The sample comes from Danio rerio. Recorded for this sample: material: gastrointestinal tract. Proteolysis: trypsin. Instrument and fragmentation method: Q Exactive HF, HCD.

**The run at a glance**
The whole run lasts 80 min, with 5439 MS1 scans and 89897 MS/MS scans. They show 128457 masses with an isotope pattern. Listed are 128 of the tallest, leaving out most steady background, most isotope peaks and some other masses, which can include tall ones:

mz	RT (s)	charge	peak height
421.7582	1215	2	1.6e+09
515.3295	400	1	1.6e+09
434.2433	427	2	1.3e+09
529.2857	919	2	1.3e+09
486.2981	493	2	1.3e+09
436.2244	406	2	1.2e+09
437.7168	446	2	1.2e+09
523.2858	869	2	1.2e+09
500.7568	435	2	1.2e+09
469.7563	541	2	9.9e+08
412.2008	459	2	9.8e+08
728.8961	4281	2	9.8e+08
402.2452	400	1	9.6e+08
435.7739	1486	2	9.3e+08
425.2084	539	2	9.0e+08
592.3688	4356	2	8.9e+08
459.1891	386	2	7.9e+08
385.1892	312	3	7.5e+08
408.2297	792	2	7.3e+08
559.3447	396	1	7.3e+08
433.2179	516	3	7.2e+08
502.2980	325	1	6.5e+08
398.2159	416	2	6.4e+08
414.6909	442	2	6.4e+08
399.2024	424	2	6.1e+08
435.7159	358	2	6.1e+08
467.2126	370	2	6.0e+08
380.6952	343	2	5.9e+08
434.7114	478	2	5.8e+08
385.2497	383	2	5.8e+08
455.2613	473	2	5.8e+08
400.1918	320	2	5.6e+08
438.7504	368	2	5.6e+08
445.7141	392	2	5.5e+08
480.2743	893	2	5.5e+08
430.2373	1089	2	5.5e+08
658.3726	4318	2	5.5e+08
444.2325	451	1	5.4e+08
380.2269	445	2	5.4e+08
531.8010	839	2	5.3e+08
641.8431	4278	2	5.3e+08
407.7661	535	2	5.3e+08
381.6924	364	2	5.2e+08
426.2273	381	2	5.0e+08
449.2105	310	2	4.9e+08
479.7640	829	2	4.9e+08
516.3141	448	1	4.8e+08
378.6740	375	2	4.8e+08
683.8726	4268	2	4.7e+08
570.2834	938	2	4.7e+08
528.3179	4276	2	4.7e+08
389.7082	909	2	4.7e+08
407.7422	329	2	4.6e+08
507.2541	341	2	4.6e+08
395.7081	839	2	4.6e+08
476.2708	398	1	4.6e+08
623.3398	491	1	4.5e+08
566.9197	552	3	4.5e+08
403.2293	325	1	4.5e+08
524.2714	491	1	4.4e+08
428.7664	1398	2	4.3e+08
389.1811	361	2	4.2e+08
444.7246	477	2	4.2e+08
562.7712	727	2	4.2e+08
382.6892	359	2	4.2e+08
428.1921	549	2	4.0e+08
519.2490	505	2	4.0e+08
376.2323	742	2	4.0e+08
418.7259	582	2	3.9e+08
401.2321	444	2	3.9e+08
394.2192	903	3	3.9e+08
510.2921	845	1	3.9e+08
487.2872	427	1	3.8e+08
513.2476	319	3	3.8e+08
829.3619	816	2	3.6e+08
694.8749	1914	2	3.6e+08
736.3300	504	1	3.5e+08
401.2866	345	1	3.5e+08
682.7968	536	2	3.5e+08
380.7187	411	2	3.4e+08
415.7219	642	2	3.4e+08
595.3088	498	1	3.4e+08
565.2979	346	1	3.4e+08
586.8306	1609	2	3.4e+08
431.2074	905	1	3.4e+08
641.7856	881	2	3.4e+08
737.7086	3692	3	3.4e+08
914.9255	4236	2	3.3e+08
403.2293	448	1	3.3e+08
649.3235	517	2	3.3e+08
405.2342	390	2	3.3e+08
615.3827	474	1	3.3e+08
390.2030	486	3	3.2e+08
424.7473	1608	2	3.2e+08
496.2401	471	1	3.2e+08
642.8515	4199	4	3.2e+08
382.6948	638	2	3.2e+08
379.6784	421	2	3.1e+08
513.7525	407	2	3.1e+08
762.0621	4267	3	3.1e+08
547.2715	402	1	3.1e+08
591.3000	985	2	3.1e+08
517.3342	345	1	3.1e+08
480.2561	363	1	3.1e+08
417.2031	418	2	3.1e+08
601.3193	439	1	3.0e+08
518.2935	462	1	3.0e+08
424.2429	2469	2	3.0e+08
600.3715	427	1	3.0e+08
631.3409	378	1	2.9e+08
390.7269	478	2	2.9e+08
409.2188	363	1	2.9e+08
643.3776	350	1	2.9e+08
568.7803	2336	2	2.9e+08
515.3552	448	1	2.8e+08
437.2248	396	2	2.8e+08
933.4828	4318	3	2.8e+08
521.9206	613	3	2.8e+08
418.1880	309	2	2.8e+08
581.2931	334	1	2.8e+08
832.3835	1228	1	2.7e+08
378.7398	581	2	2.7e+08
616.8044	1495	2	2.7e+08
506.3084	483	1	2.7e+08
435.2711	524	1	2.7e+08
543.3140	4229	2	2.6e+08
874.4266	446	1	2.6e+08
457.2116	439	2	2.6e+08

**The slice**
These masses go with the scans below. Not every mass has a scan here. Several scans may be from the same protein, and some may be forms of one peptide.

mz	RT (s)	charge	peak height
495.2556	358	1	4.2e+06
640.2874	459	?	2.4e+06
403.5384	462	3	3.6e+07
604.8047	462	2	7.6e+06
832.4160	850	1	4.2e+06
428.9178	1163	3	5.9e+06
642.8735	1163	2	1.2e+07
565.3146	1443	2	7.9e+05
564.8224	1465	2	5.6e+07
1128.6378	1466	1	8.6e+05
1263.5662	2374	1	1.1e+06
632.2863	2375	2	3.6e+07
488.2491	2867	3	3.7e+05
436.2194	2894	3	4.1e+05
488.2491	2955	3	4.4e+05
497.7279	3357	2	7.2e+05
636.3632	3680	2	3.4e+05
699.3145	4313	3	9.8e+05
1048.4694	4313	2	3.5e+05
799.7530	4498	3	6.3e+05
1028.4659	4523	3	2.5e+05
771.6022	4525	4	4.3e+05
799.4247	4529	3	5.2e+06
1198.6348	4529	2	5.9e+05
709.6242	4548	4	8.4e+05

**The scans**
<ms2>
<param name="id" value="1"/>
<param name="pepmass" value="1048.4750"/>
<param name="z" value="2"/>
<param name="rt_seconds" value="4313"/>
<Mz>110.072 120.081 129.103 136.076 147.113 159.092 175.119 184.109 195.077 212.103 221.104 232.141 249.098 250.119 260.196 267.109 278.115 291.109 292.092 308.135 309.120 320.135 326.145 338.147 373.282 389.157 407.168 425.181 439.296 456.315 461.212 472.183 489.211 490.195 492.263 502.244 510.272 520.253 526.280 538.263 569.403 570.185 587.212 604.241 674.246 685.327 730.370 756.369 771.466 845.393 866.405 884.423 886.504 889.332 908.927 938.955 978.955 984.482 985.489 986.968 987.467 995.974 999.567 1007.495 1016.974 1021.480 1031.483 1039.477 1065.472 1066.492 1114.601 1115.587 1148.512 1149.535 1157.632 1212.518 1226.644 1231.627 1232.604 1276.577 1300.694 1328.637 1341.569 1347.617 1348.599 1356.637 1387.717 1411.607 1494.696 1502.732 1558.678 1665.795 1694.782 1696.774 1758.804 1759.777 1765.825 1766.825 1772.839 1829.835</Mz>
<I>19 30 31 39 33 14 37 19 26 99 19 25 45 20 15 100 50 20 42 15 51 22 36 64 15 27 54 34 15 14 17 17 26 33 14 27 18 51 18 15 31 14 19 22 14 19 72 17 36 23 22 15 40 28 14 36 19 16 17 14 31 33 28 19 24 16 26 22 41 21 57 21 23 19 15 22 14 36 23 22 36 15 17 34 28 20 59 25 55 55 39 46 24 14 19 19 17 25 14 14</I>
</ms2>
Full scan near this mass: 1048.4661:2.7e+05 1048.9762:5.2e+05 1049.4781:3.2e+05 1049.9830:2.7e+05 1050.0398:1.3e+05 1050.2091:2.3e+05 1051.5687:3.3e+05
Peptide matches: {"EHASIFAQM[Oxidation]GYDGFFFGR": "99%"}
Source protein: Alpha-mannosidase (man2b1, A0A8M2BH83)
Fragment assignments: 110.07 is H immonium; 120.08 is F immonium; 136.08 is Y immonium; 175.12 is y1; 232.14 is y2; 249.10 is b2-H2O; 267.11 is b2; 320.14 is b3-H2O; 338.15 is b3; 407.17 is b4-H2O; 425.18 is b4; 510.27 is a5; 520.25 is b5-H2O; 526.28 is y4; 538.26 is b5; 685.33 is b6; 730.37 is y6; 756.37 is b7; 845.39 is y7; 866.41 is b8-H2O; 884.42 is b8; 1039.48 is precursor-H2O²⁺; 1065.47 is y9; 1148.51 is y10-CH4SO; 1212.52 is y10; 1276.58 is y11-CH4SO; 1347.62 is y12-CH4SO; 1411.61 is y12; 1558.68 is y13; 1758.80 is y15; 1765.83 is y16-CH4SO; 1766.83 is y16-CH4SO 13C; 1829.84 is y16

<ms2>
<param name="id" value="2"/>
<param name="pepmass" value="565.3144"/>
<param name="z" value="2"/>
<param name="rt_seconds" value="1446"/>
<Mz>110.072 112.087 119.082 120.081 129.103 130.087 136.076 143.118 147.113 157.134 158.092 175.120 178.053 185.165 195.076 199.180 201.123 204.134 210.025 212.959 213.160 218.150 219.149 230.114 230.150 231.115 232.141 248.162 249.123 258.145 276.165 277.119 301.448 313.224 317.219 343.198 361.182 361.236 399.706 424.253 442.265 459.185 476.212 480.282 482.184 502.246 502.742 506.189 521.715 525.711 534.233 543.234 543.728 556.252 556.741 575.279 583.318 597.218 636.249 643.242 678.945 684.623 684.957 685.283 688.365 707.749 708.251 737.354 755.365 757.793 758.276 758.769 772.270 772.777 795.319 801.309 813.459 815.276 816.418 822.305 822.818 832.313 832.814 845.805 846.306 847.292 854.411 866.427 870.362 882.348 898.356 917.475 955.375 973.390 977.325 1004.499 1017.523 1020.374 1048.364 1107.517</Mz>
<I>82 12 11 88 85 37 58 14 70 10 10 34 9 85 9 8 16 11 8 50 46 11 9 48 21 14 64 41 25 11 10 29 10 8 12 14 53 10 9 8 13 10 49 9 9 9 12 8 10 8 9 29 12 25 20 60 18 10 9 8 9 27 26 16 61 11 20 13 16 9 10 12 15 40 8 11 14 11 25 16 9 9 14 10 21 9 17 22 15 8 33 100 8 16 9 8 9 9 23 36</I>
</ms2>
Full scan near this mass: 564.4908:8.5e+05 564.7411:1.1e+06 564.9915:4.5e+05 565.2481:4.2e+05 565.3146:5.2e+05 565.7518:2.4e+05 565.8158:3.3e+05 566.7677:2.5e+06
Peptide matches: {"IVTQLVN[Deamidated]EGR": "99%"}
Source protein: Alpha-mannosidase (man2b1, A0A8M2BH83)
Fragment assignments: 112.09 is R-NH3 immonium; 158.09 is y1-NH3; 175.12 is y1; 185.17 is a2; 213.16 is b2; 232.14 is y2; 343.20 is int TQL; 361.18 is y3; 399.71 is y7-H2O²⁺; 424.25 is b4-H2O; 442.27 is b4; 459.19 is y4-NH3; 476.21 is y4; 575.28 is y5; 688.37 is y6; 816.42 is y7; 917.48 is y8

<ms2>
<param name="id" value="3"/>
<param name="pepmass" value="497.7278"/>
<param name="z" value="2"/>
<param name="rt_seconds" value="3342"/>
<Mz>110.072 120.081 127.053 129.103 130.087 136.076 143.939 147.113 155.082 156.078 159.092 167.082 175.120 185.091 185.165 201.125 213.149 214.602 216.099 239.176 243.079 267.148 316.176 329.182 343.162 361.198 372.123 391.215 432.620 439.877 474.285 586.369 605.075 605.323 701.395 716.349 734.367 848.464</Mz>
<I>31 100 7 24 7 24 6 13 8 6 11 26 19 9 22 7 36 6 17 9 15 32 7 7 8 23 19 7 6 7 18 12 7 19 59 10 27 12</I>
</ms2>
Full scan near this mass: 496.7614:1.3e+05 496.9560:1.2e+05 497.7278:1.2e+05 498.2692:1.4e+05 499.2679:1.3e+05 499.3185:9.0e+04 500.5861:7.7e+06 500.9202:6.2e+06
Peptide matches: {"EMEMLWR": "95%"}
Source protein: Alpha-mannosidase (man2b1, A0A8M2BH83)
Fragment assignments: 159.09 is W immonium; 175.12 is y1; 243.08 is b2-H2O; 361.20 is y2; 372.12 is b3-H2O; 474.29 is y3; 605.32 is y4; 716.35 is y5-H2O; 734.37 is y5

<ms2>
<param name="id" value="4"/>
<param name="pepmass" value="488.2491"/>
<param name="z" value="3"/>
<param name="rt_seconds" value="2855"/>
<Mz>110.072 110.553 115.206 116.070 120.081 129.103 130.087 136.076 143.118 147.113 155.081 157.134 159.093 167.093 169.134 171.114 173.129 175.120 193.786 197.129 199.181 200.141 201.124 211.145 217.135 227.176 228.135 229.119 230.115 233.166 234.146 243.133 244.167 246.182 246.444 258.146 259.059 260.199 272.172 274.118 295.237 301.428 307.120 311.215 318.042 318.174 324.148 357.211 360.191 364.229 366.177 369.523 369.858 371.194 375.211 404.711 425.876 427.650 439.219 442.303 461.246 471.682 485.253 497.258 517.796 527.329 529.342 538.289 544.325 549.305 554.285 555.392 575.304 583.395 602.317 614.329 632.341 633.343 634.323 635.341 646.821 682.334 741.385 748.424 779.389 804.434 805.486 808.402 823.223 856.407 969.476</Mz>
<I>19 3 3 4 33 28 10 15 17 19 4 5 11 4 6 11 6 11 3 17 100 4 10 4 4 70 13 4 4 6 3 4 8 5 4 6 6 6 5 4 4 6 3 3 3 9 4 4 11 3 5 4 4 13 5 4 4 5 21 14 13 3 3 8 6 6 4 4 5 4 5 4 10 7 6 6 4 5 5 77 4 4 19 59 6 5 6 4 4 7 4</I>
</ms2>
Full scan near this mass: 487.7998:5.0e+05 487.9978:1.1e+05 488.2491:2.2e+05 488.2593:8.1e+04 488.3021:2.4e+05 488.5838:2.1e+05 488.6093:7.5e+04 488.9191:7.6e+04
Peptide matches: {"VAWHIDPFGH[Carbamidomethyl]AR": "70%", "anything else": "30%"}
Source protein: Alpha-mannosidase (man2b1, A0A8M2BH83), if the peptide is right
Fragment assignments: 110.07 is H immonium; 120.08 is F immonium; 143.12 is a2; 159.09 is W immonium; 171.11 is b2; 175.12 is y1; 369.52 is y9³⁺; 369.86 is y9³⁺ 13C; 371.19 is y6²⁺; 485.25 is y8²⁺; 497.26 is y4; 646.82 is y10²⁺; 682.33 is y11²⁺; 741.39 is y6; 856.41 is y7

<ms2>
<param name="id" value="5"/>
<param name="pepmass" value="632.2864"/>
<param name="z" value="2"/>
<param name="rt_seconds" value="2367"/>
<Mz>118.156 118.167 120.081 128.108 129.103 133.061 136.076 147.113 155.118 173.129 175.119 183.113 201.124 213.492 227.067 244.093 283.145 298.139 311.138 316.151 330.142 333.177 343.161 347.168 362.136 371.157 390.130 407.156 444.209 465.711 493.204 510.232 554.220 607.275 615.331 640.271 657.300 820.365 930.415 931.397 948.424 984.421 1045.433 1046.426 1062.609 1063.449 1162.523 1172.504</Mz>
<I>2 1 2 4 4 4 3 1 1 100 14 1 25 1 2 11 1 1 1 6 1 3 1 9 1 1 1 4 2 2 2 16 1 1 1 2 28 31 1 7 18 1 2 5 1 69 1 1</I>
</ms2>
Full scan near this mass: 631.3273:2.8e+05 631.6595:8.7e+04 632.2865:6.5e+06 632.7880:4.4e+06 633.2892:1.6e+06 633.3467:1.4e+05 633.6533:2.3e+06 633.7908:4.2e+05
Peptide matches: {"TVDQYFYGDR": "99%"}
Source protein: Alpha-mannosidase (man2b1, A0A8M2BH83)
Fragment assignments: 120.08 is F immonium; 136.08 is Y immonium; 173.13 is a2; 175.12 is y1; 183.11 is b2-H2O; 201.12 is b2; 244.09 is int DQ; 283.15 is int YF-CO; 298.14 is b3-H2O; 311.14 is int YF; 316.15 is b3; 330.14 is y3-NH3; 343.16 is int VDQ; 347.17 is y3; 407.16 is int DQY; 444.21 is b4; 465.71 is y7-H2O²⁺; 493.20 is y4-NH3; 510.23 is y4; 607.28 is b5; 640.27 is y5-NH3; 657.30 is y5; 820.37 is y6; 930.42 is y7-H2O; 931.40 is y7-NH3; 948.42 is y7; 1045.43 is y8-H2O; 1046.43 is y8-NH3; 1063.45 is y8; 1162.52 is y9

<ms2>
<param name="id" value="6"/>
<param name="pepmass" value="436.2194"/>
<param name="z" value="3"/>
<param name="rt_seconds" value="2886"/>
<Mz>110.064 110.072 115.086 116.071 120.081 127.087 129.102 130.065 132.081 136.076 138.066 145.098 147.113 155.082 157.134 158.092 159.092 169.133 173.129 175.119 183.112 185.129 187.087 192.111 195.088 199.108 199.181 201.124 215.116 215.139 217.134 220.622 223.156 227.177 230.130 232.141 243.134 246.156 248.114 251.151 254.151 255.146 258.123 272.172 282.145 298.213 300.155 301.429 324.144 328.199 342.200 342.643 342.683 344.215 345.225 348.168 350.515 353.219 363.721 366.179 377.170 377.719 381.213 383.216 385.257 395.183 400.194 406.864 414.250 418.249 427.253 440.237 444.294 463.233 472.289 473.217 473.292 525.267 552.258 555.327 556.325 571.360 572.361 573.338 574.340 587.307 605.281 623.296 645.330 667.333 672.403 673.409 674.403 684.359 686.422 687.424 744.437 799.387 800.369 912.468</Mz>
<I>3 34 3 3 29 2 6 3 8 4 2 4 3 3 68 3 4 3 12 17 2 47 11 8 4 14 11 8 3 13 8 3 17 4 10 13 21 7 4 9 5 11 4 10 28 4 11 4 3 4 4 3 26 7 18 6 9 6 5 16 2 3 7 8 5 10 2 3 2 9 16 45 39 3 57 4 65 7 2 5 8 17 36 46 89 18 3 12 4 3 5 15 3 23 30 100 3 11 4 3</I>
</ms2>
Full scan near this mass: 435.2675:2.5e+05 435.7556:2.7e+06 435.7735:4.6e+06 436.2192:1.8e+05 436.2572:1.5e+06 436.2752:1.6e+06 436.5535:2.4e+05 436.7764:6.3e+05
Peptide matches: {"AWHIDPFGHAR": "99%"}
Source protein: Alpha-mannosidase (man2b1, A0A8M2BH83)
Fragment assignments: 110.07 is H immonium; 120.08 is F immonium; 158.09 is y1-NH3; 159.09 is W immonium; 175.12 is y1; 192.11 is y3²⁺; 220.62 is y4²⁺; 230.13 is a2; 246.16 is y2; 258.12 is b2; 342.68 is y6²⁺; 350.52 is y9³⁺; 366.18 is int HID; 377.17 is b3-H2O; 383.22 is y3; 395.18 is b3; 400.19 is y7²⁺; 440.24 is y4; 463.23 is int HIDP; 525.27 is y9²⁺; 552.26 is int WHID; 587.31 is y5; 605.28 is b5-H2O; 623.30 is b5; 667.33 is y6-NH3; 684.36 is y6; 799.39 is y7; 912.47 is y8

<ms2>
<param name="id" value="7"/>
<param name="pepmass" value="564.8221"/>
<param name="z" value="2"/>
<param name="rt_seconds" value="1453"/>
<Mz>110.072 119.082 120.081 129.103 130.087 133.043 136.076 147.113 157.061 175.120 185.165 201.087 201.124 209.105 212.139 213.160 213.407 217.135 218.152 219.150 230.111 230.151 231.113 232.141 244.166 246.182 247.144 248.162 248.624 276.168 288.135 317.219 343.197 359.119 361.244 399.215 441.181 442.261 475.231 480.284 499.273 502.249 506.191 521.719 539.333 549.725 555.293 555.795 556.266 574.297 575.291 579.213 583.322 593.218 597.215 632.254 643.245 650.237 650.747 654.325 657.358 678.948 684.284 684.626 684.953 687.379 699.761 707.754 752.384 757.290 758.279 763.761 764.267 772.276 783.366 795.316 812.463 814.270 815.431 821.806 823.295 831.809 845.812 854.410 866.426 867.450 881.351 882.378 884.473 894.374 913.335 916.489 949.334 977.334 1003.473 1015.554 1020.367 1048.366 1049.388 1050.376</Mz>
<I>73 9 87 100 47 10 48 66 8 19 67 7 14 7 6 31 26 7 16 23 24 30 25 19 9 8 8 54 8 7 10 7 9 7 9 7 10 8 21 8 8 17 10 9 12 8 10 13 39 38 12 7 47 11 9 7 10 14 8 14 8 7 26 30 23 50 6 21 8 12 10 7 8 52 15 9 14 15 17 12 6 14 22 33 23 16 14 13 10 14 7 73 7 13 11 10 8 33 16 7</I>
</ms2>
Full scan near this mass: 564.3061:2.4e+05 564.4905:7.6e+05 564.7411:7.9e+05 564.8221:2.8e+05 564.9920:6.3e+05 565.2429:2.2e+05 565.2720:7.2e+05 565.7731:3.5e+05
Compared with scan 2, this peptide measures about 0.98 Da lighter. Shared peaks include scan 2's b2, y1 and y2. Shifted by that mass: scan 2's y4 to 475.23, y5 to 574.30, y6 to 687.38, y7 to 815.43, y8 to 916.49.
Peptide matches: {"IVTQLVNEGR": "99%"}
Source protein: Alpha-mannosidase (man2b1, A0A8M2BH83)
Fragment assignments: 175.12 is y1; 185.17 is a2; 213.16 is b2; 232.14 is y2; 399.22 is y7-H2O²⁺; 475.23 is y4; 499.27 is y9-H2O²⁺; 574.30 is y5; 687.38 is y6; 815.43 is y7; 916.49 is y8; 1015.55 is y9

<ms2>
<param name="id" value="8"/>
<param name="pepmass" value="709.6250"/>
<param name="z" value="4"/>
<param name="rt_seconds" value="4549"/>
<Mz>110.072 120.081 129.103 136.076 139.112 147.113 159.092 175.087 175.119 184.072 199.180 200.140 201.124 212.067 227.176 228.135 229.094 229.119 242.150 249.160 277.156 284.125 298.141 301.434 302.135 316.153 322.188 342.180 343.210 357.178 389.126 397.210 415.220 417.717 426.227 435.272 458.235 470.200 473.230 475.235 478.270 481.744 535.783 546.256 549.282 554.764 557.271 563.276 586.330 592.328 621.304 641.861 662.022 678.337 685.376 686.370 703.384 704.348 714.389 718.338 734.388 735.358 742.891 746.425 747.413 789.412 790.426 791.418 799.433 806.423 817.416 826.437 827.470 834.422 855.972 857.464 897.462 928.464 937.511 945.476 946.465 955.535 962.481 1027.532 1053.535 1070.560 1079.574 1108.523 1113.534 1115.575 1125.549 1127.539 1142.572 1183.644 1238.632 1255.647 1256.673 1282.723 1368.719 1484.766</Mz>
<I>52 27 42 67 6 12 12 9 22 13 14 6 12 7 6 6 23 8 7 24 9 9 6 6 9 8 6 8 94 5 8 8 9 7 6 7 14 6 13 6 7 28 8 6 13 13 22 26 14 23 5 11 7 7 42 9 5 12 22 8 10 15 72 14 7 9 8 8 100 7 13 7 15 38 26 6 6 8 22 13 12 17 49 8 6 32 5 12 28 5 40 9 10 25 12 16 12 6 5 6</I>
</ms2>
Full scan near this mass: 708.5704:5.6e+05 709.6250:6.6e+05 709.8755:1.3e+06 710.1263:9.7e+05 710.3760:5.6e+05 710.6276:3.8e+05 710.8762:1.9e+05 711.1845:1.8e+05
Peptide matches: {"NNIQHAGVQYILDSVIDQLQKDPAR": "99%"}
Source protein: Alpha-mannosidase (man2b1, A0A8M2BH83)
Fragment assignments: 110.07 is H immonium; 136.08 is Y immonium; 175.12 is y1; 199.18 is int IL-CO; 200.14 is int NI-CO; 201.12 is int LD-CO; 212.07 is b2-NH3; 227.18 is int IL; 228.14 is int NI; 229.09 is b2; 229.12 is int LD; 242.15 is int IQ; 249.16 is int YI-CO; 277.16 is int YI; 284.13 is int DPA; 298.14 is int LDS-H2O; 302.14 is int DSV; 316.15 is int LDS; 342.18 is b3; 343.21 is y3; 357.18 is int IDQ; 415.22 is int LDSV; 417.72 is b8²⁺; 458.24 is y4; 473.23 is b9-NH3²⁺; 478.27 is y8²⁺; 481.74 is b9²⁺; 535.78 is y9²⁺; 554.76 is b10-NH3²⁺; 563.28 is b10²⁺; 586.33 is y5; 592.33 is y10²⁺; 641.86 is y11²⁺; 678.34 is b6; 685.38 is y12²⁺; 714.39 is y6; 735.36 is b7; 742.89 is y13²⁺; 789.41 is y21³⁺; 790.43 is y14-H2O²⁺; 799.43 is y14²⁺; 806.42 is a8; 827.47 is y7; 834.42 is b8; 855.97 is y15²⁺; 937.51 is y16²⁺; 955.54 is y8; 962.48 is b9; 1053.54 is y9-NH3; 1070.56 is y9; 1079.57 is y19²⁺; 1108.52 is b10-NH3; 1125.55 is b10; 1183.64 is y10; 1238.63 is b11; 1282.72 is y11; 1484.77 is y13

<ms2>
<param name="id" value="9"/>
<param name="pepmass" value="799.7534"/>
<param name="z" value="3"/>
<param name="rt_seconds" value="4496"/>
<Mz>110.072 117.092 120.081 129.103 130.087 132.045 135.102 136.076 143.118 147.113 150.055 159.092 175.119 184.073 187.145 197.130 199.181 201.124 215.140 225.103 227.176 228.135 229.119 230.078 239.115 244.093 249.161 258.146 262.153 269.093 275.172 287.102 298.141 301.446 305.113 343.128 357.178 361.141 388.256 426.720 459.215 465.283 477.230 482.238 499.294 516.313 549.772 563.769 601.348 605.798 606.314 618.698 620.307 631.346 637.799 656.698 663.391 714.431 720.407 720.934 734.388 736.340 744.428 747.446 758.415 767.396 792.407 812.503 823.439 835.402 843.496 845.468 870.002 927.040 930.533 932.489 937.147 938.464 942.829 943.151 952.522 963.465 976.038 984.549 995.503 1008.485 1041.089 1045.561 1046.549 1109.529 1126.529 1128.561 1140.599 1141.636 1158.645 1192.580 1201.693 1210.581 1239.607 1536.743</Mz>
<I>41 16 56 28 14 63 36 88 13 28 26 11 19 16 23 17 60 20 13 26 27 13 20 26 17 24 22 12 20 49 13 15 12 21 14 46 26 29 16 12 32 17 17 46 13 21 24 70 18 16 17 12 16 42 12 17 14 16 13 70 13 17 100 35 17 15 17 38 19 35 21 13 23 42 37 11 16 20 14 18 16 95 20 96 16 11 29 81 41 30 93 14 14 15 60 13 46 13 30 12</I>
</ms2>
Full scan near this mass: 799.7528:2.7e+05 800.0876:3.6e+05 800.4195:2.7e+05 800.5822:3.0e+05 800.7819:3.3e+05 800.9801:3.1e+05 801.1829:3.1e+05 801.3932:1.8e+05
Peptide matches: {"NN[Deamidated]IQHAGVQYILDSVIDQLQK": "55%", "N[Deamidated]NIQHAGVQYILDSVIDQLQK": "45%"}
Source protein: Alpha-mannosidase (man2b1, A0A8M2BH83)
Fragment assignments, assuming the first: 110.07 is H immonium; 129.10 is y1-H2O; 130.09 is y1-NH3; 136.08 is Y immonium; 147.11 is y1; 228.14 is int AGV; 230.08 is b2; 258.15 is y2-NH3; 275.17 is y2; 357.18 is int N[Deamidated]IQ; 388.26 is y3; 482.24 is b9²⁺; 499.29 is y4-NH3; 516.31 is y4; 563.77 is b10²⁺; 620.31 is b11²⁺; 631.35 is y5; 736.34 is b7; 744.43 is y6; 835.40 is b8; 843.50 is y7; 930.53 is y8; 963.47 is b9; 1045.56 is y9; 1126.53 is b10; 1158.65 is y10; 1239.61 is b11; 1536.74 is b14-H2O

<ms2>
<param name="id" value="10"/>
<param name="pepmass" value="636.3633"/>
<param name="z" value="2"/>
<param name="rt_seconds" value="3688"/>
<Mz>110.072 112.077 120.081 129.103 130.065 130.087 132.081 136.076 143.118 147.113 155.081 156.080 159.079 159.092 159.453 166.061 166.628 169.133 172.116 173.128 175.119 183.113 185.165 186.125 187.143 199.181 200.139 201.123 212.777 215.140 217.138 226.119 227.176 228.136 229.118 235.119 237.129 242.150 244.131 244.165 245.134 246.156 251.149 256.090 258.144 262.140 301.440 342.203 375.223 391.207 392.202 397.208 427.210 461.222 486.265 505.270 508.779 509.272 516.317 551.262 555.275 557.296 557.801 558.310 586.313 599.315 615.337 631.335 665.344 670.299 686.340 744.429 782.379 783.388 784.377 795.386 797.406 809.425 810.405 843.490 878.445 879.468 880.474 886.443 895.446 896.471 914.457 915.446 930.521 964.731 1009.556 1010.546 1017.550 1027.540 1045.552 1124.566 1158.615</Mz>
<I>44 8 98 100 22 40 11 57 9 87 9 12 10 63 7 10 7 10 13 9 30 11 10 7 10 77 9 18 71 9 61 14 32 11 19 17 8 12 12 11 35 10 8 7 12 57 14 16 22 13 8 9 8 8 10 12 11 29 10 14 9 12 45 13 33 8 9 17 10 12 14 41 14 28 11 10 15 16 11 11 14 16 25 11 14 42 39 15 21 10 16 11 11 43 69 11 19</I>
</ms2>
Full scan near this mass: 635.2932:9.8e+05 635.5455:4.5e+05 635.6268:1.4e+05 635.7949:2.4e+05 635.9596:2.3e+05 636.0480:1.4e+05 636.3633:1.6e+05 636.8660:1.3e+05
Peptide matches: {"ILDSVIDQLQK": "99%"}
Source protein: Alpha-mannosidase (man2b1, A0A8M2BH83)
Fragment assignments: 129.10 is y1-H2O; 130.09 is y1-NH3; 147.11 is y1; 199.18 is a2; 227.18 is b2; 258.14 is y2-NH3; 342.20 is b3; 516.32 is y4; 631.34 is y5; 744.43 is y6; 843.49 is y7; 930.52 is y8; 1027.54 is y9-H2O; 1045.55 is y9; 1158.62 is y10

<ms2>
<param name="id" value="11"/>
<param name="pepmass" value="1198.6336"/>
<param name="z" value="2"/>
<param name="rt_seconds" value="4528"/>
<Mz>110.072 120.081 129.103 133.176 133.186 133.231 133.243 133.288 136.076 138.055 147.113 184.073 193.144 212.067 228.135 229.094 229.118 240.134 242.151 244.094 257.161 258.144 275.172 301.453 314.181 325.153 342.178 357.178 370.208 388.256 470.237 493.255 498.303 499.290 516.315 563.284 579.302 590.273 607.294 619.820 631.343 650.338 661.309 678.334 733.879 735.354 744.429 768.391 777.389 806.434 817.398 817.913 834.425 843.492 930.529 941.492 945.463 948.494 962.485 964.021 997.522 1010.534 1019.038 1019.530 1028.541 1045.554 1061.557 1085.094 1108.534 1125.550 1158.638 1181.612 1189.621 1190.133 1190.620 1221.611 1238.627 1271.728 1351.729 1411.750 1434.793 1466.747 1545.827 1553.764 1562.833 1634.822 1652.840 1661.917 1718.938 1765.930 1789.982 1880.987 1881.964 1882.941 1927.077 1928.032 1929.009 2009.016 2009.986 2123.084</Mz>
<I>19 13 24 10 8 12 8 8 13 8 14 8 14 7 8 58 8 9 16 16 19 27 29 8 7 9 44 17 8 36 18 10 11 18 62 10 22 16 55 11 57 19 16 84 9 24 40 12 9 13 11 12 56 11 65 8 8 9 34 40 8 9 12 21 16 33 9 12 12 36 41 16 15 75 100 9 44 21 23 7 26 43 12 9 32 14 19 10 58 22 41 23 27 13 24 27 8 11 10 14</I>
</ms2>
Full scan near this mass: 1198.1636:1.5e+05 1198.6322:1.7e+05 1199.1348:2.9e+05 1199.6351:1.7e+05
Against scan 8, the neutral mass is about 439.22 Da lighter. Recurring here: that scan's b3, b6, b7, b8, b9, b10, b10²⁺ and b11. Moved by the same mass: that scan's y5 to 147.11 (y1 here), y6 to 275.17 (y2 here), y7 to 388.26 (y3 here), y8 to 516.32 (y4 here), y9 to 631.34 (y5 here).
Peptide matches: {"NNIQHAGVQYILDSVIDQLQK": "99%"}
Source protein: Alpha-mannosidase (man2b1, A0A8M2BH83)
Fragment assignments: 110.07 is H immonium; 129.10 is y1-H2O; 136.08 is Y immonium; 147.11 is y1; 212.07 is b2-NH3; 228.14 is int NI; 229.09 is b2; 229.12 is int LD; 242.15 is int IQ; 244.09 is int DQ; 257.16 is y2-H2O; 258.14 is y2-NH3; 275.17 is y2; 314.18 is a3; 325.15 is b3-NH3; 342.18 is b3; 357.18 is int IDQ; 370.21 is int QLQ; 388.26 is y3; 470.24 is b4; 493.26 is int NIQH; 498.30 is y4-H2O; 499.29 is y4-NH3; 516.32 is y4; 563.28 is b10²⁺; 579.30 is a5; 590.27 is b5-NH3; 607.29 is b5; 619.82 is b11²⁺; 631.34 is y5; 650.34 is a6; 661.31 is b6-NH3; 678.33 is b6; 733.88 is b13²⁺; 735.35 is b7; 744.43 is y6; 768.39 is b14-H2O²⁺; 777.39 is b14²⁺; 806.43 is a8; 817.40 is b8-NH3; 817.91 is b15-H2O²⁺; 834.43 is b8; 843.49 is y7; 930.53 is y8; 945.46 is b9-NH3; 962.49 is b9; 964.02 is y17²⁺; 1019.04 is y18-H2O²⁺; 1019.53 is y18-NH3²⁺; 1028.54 is y9-NH3; 1045.55 is y9; 1061.56 is b19²⁺; 1108.53 is b10-NH3; 1125.55 is b10; 1158.64 is y10; 1189.62 is precursor-H2O²⁺; 1190.13 is precursor-NH3²⁺; 1221.61 is b11-NH3; 1238.63 is b11; 1271.73 is y11; 1351.73 is b12; 1434.79 is y12; 1466.75 is b13; 1545.83 is y13-NH3; 1553.76 is b14; 1562.83 is y13; 1634.82 is b15-H2O; 1652.84 is b15; 1661.92 is y14; 1718.94 is y15; 1765.93 is b16; 1789.98 is y16; 2009.02 is b18

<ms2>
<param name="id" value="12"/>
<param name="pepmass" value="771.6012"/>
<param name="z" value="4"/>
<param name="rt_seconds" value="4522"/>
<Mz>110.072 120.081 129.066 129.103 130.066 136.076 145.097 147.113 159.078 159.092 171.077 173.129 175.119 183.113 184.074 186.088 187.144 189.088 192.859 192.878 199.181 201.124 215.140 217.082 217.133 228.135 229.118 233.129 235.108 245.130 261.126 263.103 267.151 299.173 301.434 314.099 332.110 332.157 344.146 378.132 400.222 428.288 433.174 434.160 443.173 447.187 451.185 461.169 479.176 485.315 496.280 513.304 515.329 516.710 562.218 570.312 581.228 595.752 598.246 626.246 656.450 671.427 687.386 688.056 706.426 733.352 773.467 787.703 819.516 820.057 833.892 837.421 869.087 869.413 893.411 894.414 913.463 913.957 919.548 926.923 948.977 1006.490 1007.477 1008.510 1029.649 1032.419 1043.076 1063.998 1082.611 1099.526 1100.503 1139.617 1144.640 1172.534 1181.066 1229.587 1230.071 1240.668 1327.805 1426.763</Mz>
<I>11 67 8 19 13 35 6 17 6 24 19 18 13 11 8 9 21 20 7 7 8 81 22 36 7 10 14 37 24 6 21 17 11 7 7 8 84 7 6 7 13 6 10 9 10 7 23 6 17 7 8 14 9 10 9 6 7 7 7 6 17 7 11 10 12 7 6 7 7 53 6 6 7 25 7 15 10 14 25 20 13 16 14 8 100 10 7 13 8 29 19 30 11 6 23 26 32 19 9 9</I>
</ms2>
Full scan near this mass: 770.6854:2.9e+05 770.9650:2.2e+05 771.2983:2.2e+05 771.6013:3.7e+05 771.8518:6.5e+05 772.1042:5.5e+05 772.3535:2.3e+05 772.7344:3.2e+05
Peptide matches: {"TDDFFPYADDAHDFWTGYFTSRPALK": "99%"}
Source protein: Alpha-mannosidase (man2b1, A0A8M2BH83)
Fragment assignments: 110.07 is H immonium; 120.08 is F immonium; 129.10 is y1-H2O; 136.08 is Y immonium; 147.11 is y1; 159.08 is int TG; 159.09 is W immonium; 189.09 is a2; 217.08 is b2; 217.13 is int FP-CO; 233.13 is int PY-CO; 235.11 is int YA; 245.13 is int FP; 261.13 is int PY; 263.10 is int DF; 314.10 is b3-H2O; 332.11 is b3; 378.13 is int DDF; 428.29 is y4; 447.19 is int PYAD; 451.19 is a4; 461.17 is b4-H2O; 479.18 is b4; 562.22 is int PYADD; 570.31 is y10²⁺; 626.25 is b5; 671.43 is y6; 733.35 is y19³⁺; 787.70 is y20³⁺; 820.06 is y21³⁺; 869.09 is y22³⁺; 913.46 is y15²⁺; 919.55 is y8; 948.98 is y16²⁺; 1006.49 is y17²⁺; 1064.00 is y18²⁺; 1082.61 is y9; 1099.53 is y19²⁺; 1139.62 is y10; 1172.53 is y20-NH3²⁺; 1181.07 is y20²⁺; 1229.59 is y21²⁺; 1240.67 is y11; 1426.76 is y12
Probably mixed in: TIANLPIIGTFLIR/2 at m/z 771.48, with 175.12 is y1; 215.14 is b2; 400.22 is b4; 513.30 is b5; 706.43 is y6; 819.52 is y7; 1029.65 is y9

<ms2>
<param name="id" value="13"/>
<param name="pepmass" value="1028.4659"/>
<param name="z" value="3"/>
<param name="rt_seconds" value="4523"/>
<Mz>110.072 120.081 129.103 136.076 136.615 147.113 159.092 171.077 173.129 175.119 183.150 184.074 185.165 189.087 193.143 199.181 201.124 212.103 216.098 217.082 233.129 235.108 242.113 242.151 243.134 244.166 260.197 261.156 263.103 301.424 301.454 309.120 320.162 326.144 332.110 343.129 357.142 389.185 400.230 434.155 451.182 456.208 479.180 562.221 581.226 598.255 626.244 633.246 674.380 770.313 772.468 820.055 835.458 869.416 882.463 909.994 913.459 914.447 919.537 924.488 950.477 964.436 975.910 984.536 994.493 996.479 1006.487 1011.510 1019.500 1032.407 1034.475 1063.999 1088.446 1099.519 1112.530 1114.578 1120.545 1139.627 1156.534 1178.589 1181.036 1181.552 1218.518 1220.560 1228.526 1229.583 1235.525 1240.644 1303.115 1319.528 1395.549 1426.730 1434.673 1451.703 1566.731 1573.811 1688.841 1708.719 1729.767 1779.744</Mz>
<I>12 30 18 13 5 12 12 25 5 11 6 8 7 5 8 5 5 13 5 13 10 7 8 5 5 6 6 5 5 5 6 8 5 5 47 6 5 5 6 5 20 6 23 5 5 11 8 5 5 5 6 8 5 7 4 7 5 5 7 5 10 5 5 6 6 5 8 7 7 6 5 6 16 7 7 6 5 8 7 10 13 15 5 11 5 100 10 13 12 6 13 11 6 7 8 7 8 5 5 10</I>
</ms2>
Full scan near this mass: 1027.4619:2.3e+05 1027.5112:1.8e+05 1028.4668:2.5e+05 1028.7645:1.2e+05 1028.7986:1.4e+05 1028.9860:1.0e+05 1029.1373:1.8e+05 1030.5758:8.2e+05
The same neutral mass as scan 12, in a different charge state and at about the same time. Recurring here: that scan's y1, y8, y10, y15²⁺, y17²⁺, y18²⁺, y19²⁺ and y21²⁺.
Peptide matches: {"TDDFFPYADDAHDFWTGYFTSRPALK": "99%"}
Source protein: Alpha-mannosidase (man2b1, A0A8M2BH83)
Fragment assignments: 110.07 is H immonium; 120.08 is F immonium; 129.10 is y1-H2O; 136.08 is Y immonium; 147.11 is y1; 159.09 is W immonium; 189.09 is a2; 217.08 is b2; 235.11 is int YA; 260.20 is y2; 263.10 is int DF; 332.11 is b3; 451.18 is a4; 479.18 is b4; 598.26 is a5; 626.24 is b5; 772.47 is y7; 913.46 is y15²⁺; 919.54 is y8; 1006.49 is y17²⁺; 1064.00 is y18²⁺; 1099.52 is y19²⁺; 1139.63 is y10; 1181.04 is y20²⁺; 1220.56 is y21-H2O²⁺; 1229.58 is y21²⁺; 1303.12 is y22²⁺; 1395.55 is b12; 1426.73 is y12; 1573.81 is y13; 1688.84 is y14

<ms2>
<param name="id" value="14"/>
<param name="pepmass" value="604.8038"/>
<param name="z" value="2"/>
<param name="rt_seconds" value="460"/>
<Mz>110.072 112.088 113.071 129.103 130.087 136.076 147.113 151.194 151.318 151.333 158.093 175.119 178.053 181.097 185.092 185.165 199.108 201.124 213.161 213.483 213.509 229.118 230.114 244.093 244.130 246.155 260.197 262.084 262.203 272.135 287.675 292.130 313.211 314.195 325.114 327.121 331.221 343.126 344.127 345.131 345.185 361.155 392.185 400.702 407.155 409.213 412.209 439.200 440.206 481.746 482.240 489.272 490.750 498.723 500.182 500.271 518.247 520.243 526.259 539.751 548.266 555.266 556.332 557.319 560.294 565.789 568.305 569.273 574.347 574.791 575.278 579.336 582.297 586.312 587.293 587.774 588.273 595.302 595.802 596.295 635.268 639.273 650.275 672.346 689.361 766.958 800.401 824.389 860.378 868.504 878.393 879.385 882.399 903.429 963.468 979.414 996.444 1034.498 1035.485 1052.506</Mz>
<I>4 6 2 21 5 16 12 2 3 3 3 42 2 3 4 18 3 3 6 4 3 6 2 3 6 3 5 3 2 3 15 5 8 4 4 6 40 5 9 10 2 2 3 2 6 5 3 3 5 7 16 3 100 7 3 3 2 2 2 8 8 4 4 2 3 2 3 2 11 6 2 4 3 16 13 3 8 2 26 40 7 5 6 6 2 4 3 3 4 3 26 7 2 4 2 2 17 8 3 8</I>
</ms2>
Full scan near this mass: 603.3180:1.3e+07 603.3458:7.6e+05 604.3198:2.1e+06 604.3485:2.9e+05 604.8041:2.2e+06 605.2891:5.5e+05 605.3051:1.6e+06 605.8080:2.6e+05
Peptide matches: {"LDYQDKDRR": "99%"}
Source protein: Alpha-mannosidase (man2b1, A0A8M2BH83)
Fragment assignments: 112.09 is R-NH3 immonium; 136.08 is Y immonium; 158.09 is y1-NH3; 175.12 is y1; 201.12 is a2; 229.12 is b2; 244.09 is int QD; 244.13 is int DK; 272.14 is int DR; 287.68 is y4²⁺; 292.13 is int YQ; 313.21 is y2-H2O; 314.20 is y2-NH3; 331.22 is y2; 345.19 is y5²⁺; 392.19 is b3; 400.70 is y6-NH3²⁺; 407.16 is int DYQ; 409.21 is y6²⁺; 481.75 is y7-H2O²⁺; 482.24 is y7-NH3²⁺; 490.75 is y7²⁺; 520.24 is b4; 539.75 is y8-NH3²⁺; 548.27 is y8²⁺; 556.33 is y4-H2O; 557.32 is y4-NH3; 574.35 is y4; 595.80 is precursor-H2O²⁺; 596.30 is precursor-NH3²⁺; 635.27 is b5; 672.35 is y5-NH3; 689.36 is y5; 800.40 is y6-NH3; 860.38 is b7-H2O; 878.39 is b7; 963.47 is y7-NH3; 1034.50 is b8

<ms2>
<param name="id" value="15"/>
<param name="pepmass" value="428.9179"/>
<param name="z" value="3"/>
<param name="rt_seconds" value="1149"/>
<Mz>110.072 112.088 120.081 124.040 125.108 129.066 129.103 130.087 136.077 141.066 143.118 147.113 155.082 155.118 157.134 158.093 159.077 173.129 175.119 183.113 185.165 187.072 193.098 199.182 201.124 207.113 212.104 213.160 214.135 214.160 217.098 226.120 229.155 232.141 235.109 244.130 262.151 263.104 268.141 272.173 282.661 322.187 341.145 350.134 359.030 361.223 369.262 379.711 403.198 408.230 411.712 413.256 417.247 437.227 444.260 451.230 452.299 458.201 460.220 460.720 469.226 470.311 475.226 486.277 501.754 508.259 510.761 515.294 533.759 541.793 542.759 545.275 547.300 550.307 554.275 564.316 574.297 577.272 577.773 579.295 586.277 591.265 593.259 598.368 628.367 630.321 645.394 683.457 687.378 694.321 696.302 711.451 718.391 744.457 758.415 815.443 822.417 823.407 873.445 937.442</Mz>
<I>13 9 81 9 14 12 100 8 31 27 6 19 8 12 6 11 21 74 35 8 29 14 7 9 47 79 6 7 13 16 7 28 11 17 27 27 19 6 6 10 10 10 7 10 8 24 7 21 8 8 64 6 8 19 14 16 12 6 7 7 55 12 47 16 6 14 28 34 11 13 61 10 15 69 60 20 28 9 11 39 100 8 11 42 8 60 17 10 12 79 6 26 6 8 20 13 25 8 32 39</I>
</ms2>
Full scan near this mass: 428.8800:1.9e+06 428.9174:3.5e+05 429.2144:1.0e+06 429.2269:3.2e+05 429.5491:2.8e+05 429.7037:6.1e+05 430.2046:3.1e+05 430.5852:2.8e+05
Against scan 7, the neutral mass is about 156.10 Da heavier. The peaks in common include that scan's y1, y2, y4, y5, y6 and y7. Shifted by that mass: scan 7's b2 to 369.26 (b3 here).
Peptide matches: {"RIVTQLVNEGR": "90%"}
Source protein: Alpha-mannosidase (man2b1, A0A8M2BH83)
Fragment assignments: 112.09 is R-NH3 immonium; 158.09 is y1-NH3; 175.12 is y1; 232.14 is y2; 369.26 is b3; 408.23 is y7²⁺; 452.30 is b4-H2O; 458.20 is y4-NH3; 470.31 is b4; 475.23 is y4; 547.30 is b10-NH3²⁺; 574.30 is y5; 598.37 is b5; 683.46 is a6; 687.38 is y6; 711.45 is b6; 815.44 is y7
Probably mixed in: LSFDKDAM[Oxidation]VSR/3 at m/z 428.88, with 201.12 is b2; 262.15 is y2; 361.22 is y3; 508.26 is y4; 579.30 is y5; 694.32 is y6; 822.42 is y7; 937.44 is y8

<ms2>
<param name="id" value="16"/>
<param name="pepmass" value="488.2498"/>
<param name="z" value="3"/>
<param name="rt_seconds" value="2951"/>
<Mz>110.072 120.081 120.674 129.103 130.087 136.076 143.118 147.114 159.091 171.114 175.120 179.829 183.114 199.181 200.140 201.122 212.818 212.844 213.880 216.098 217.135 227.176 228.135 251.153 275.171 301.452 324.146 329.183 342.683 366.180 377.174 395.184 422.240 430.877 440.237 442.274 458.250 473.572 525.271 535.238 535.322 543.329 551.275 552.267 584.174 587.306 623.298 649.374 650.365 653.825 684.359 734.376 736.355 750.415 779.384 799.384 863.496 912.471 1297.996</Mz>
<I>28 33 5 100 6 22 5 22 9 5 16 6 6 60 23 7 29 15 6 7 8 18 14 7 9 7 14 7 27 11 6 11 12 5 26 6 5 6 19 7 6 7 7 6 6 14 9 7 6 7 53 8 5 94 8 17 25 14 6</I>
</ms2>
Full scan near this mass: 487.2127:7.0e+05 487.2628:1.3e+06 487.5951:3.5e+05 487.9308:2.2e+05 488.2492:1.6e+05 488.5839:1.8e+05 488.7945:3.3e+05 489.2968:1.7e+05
Relative to scan 6, this peptide measures about 156.09 Da heavier. Recurring here: that scan's y1, y4, y5, y6, y6²⁺, y7, y8 and y9²⁺. Moved by the same mass: scan 6's b3 to 551.28 (b4 here), b5 to 779.38 (b6 here).
Peptide matches: {"[Carbamidomethyl]-VAWHIDPFGHAR": "85%", "anything else": "15%"}
Source protein: Alpha-mannosidase (man2b1, A0A8M2BH83)
Fragment assignments: 110.07 is H immonium; 120.08 is F immonium; 129.10 is a1; 159.09 is W immonium; 175.12 is y1; 200.14 is a2; 228.14 is b2; 251.15 is int HI; 324.15 is int WH; 342.68 is y6²⁺; 366.18 is int HID; 395.18 is int AWH; 440.24 is y4; 525.27 is y9²⁺; 551.28 is b4; 587.31 is y5; 653.83 is y11²⁺; 684.36 is y6; 779.38 is b6; 799.38 is y7; 912.47 is y8

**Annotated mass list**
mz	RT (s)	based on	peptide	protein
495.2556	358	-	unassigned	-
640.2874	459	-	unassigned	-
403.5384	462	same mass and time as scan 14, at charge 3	LDYQDKDRR	man2b1
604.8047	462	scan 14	LDYQDKDRR	man2b1
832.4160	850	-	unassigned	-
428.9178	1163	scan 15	RIVTQLVNEGR	man2b1
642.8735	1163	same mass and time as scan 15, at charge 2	RIVTQLVNEGR	man2b1
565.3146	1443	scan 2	IVTQLVN[Deamidated]EGR	man2b1
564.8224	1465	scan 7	IVTQLVNEGR	man2b1
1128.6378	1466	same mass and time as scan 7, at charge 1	IVTQLVNEGR	man2b1
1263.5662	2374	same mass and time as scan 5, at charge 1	TVDQYFYGDR	man2b1
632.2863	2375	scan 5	TVDQYFYGDR	man2b1
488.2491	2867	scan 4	VAWHIDPFGH[Carbamidomethyl]AR (uncertain)	man2b1, if the peptide is right
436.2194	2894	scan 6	AWHIDPFGHAR	man2b1
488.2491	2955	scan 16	[Carbamidomethyl]-VAWHIDPFGHAR	man2b1
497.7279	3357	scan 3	EMEMLWR	man2b1
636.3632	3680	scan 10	ILDSVIDQLQK	man2b1
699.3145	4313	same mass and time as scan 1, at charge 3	EHASIFAQM[Oxidation]GYDGFFFGR	man2b1
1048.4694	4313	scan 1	EHASIFAQM[Oxidation]GYDGFFFGR	man2b1
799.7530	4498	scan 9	NN[Deamidated]IQHAGVQYILDSVIDQLQK (site uncertain)	man2b1
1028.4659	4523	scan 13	TDDFFPYADDAHDFWTGYFTSRPALK	man2b1
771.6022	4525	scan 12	TDDFFPYADDAHDFWTGYFTSRPALK	man2b1
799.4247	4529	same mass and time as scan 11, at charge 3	NNIQHAGVQYILDSVIDQLQK	man2b1
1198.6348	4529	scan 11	NNIQHAGVQYILDSVIDQLQK	man2b1
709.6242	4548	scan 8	NNIQHAGVQYILDSVIDQLQKDPAR	man2b1

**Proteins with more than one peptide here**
- Scans 1, 2, 3, 5, 6, 7, 8, 9, 10, 11, 12, 13, 14, 15 and 16: 12 peptides of Alpha-mannosidase (man2b1, A0A8M2BH83). These scans cover residues 61-95, 118-128, 172-210, 215-221 and 355-380 of its 984 residues. Scan 4 may belong here too.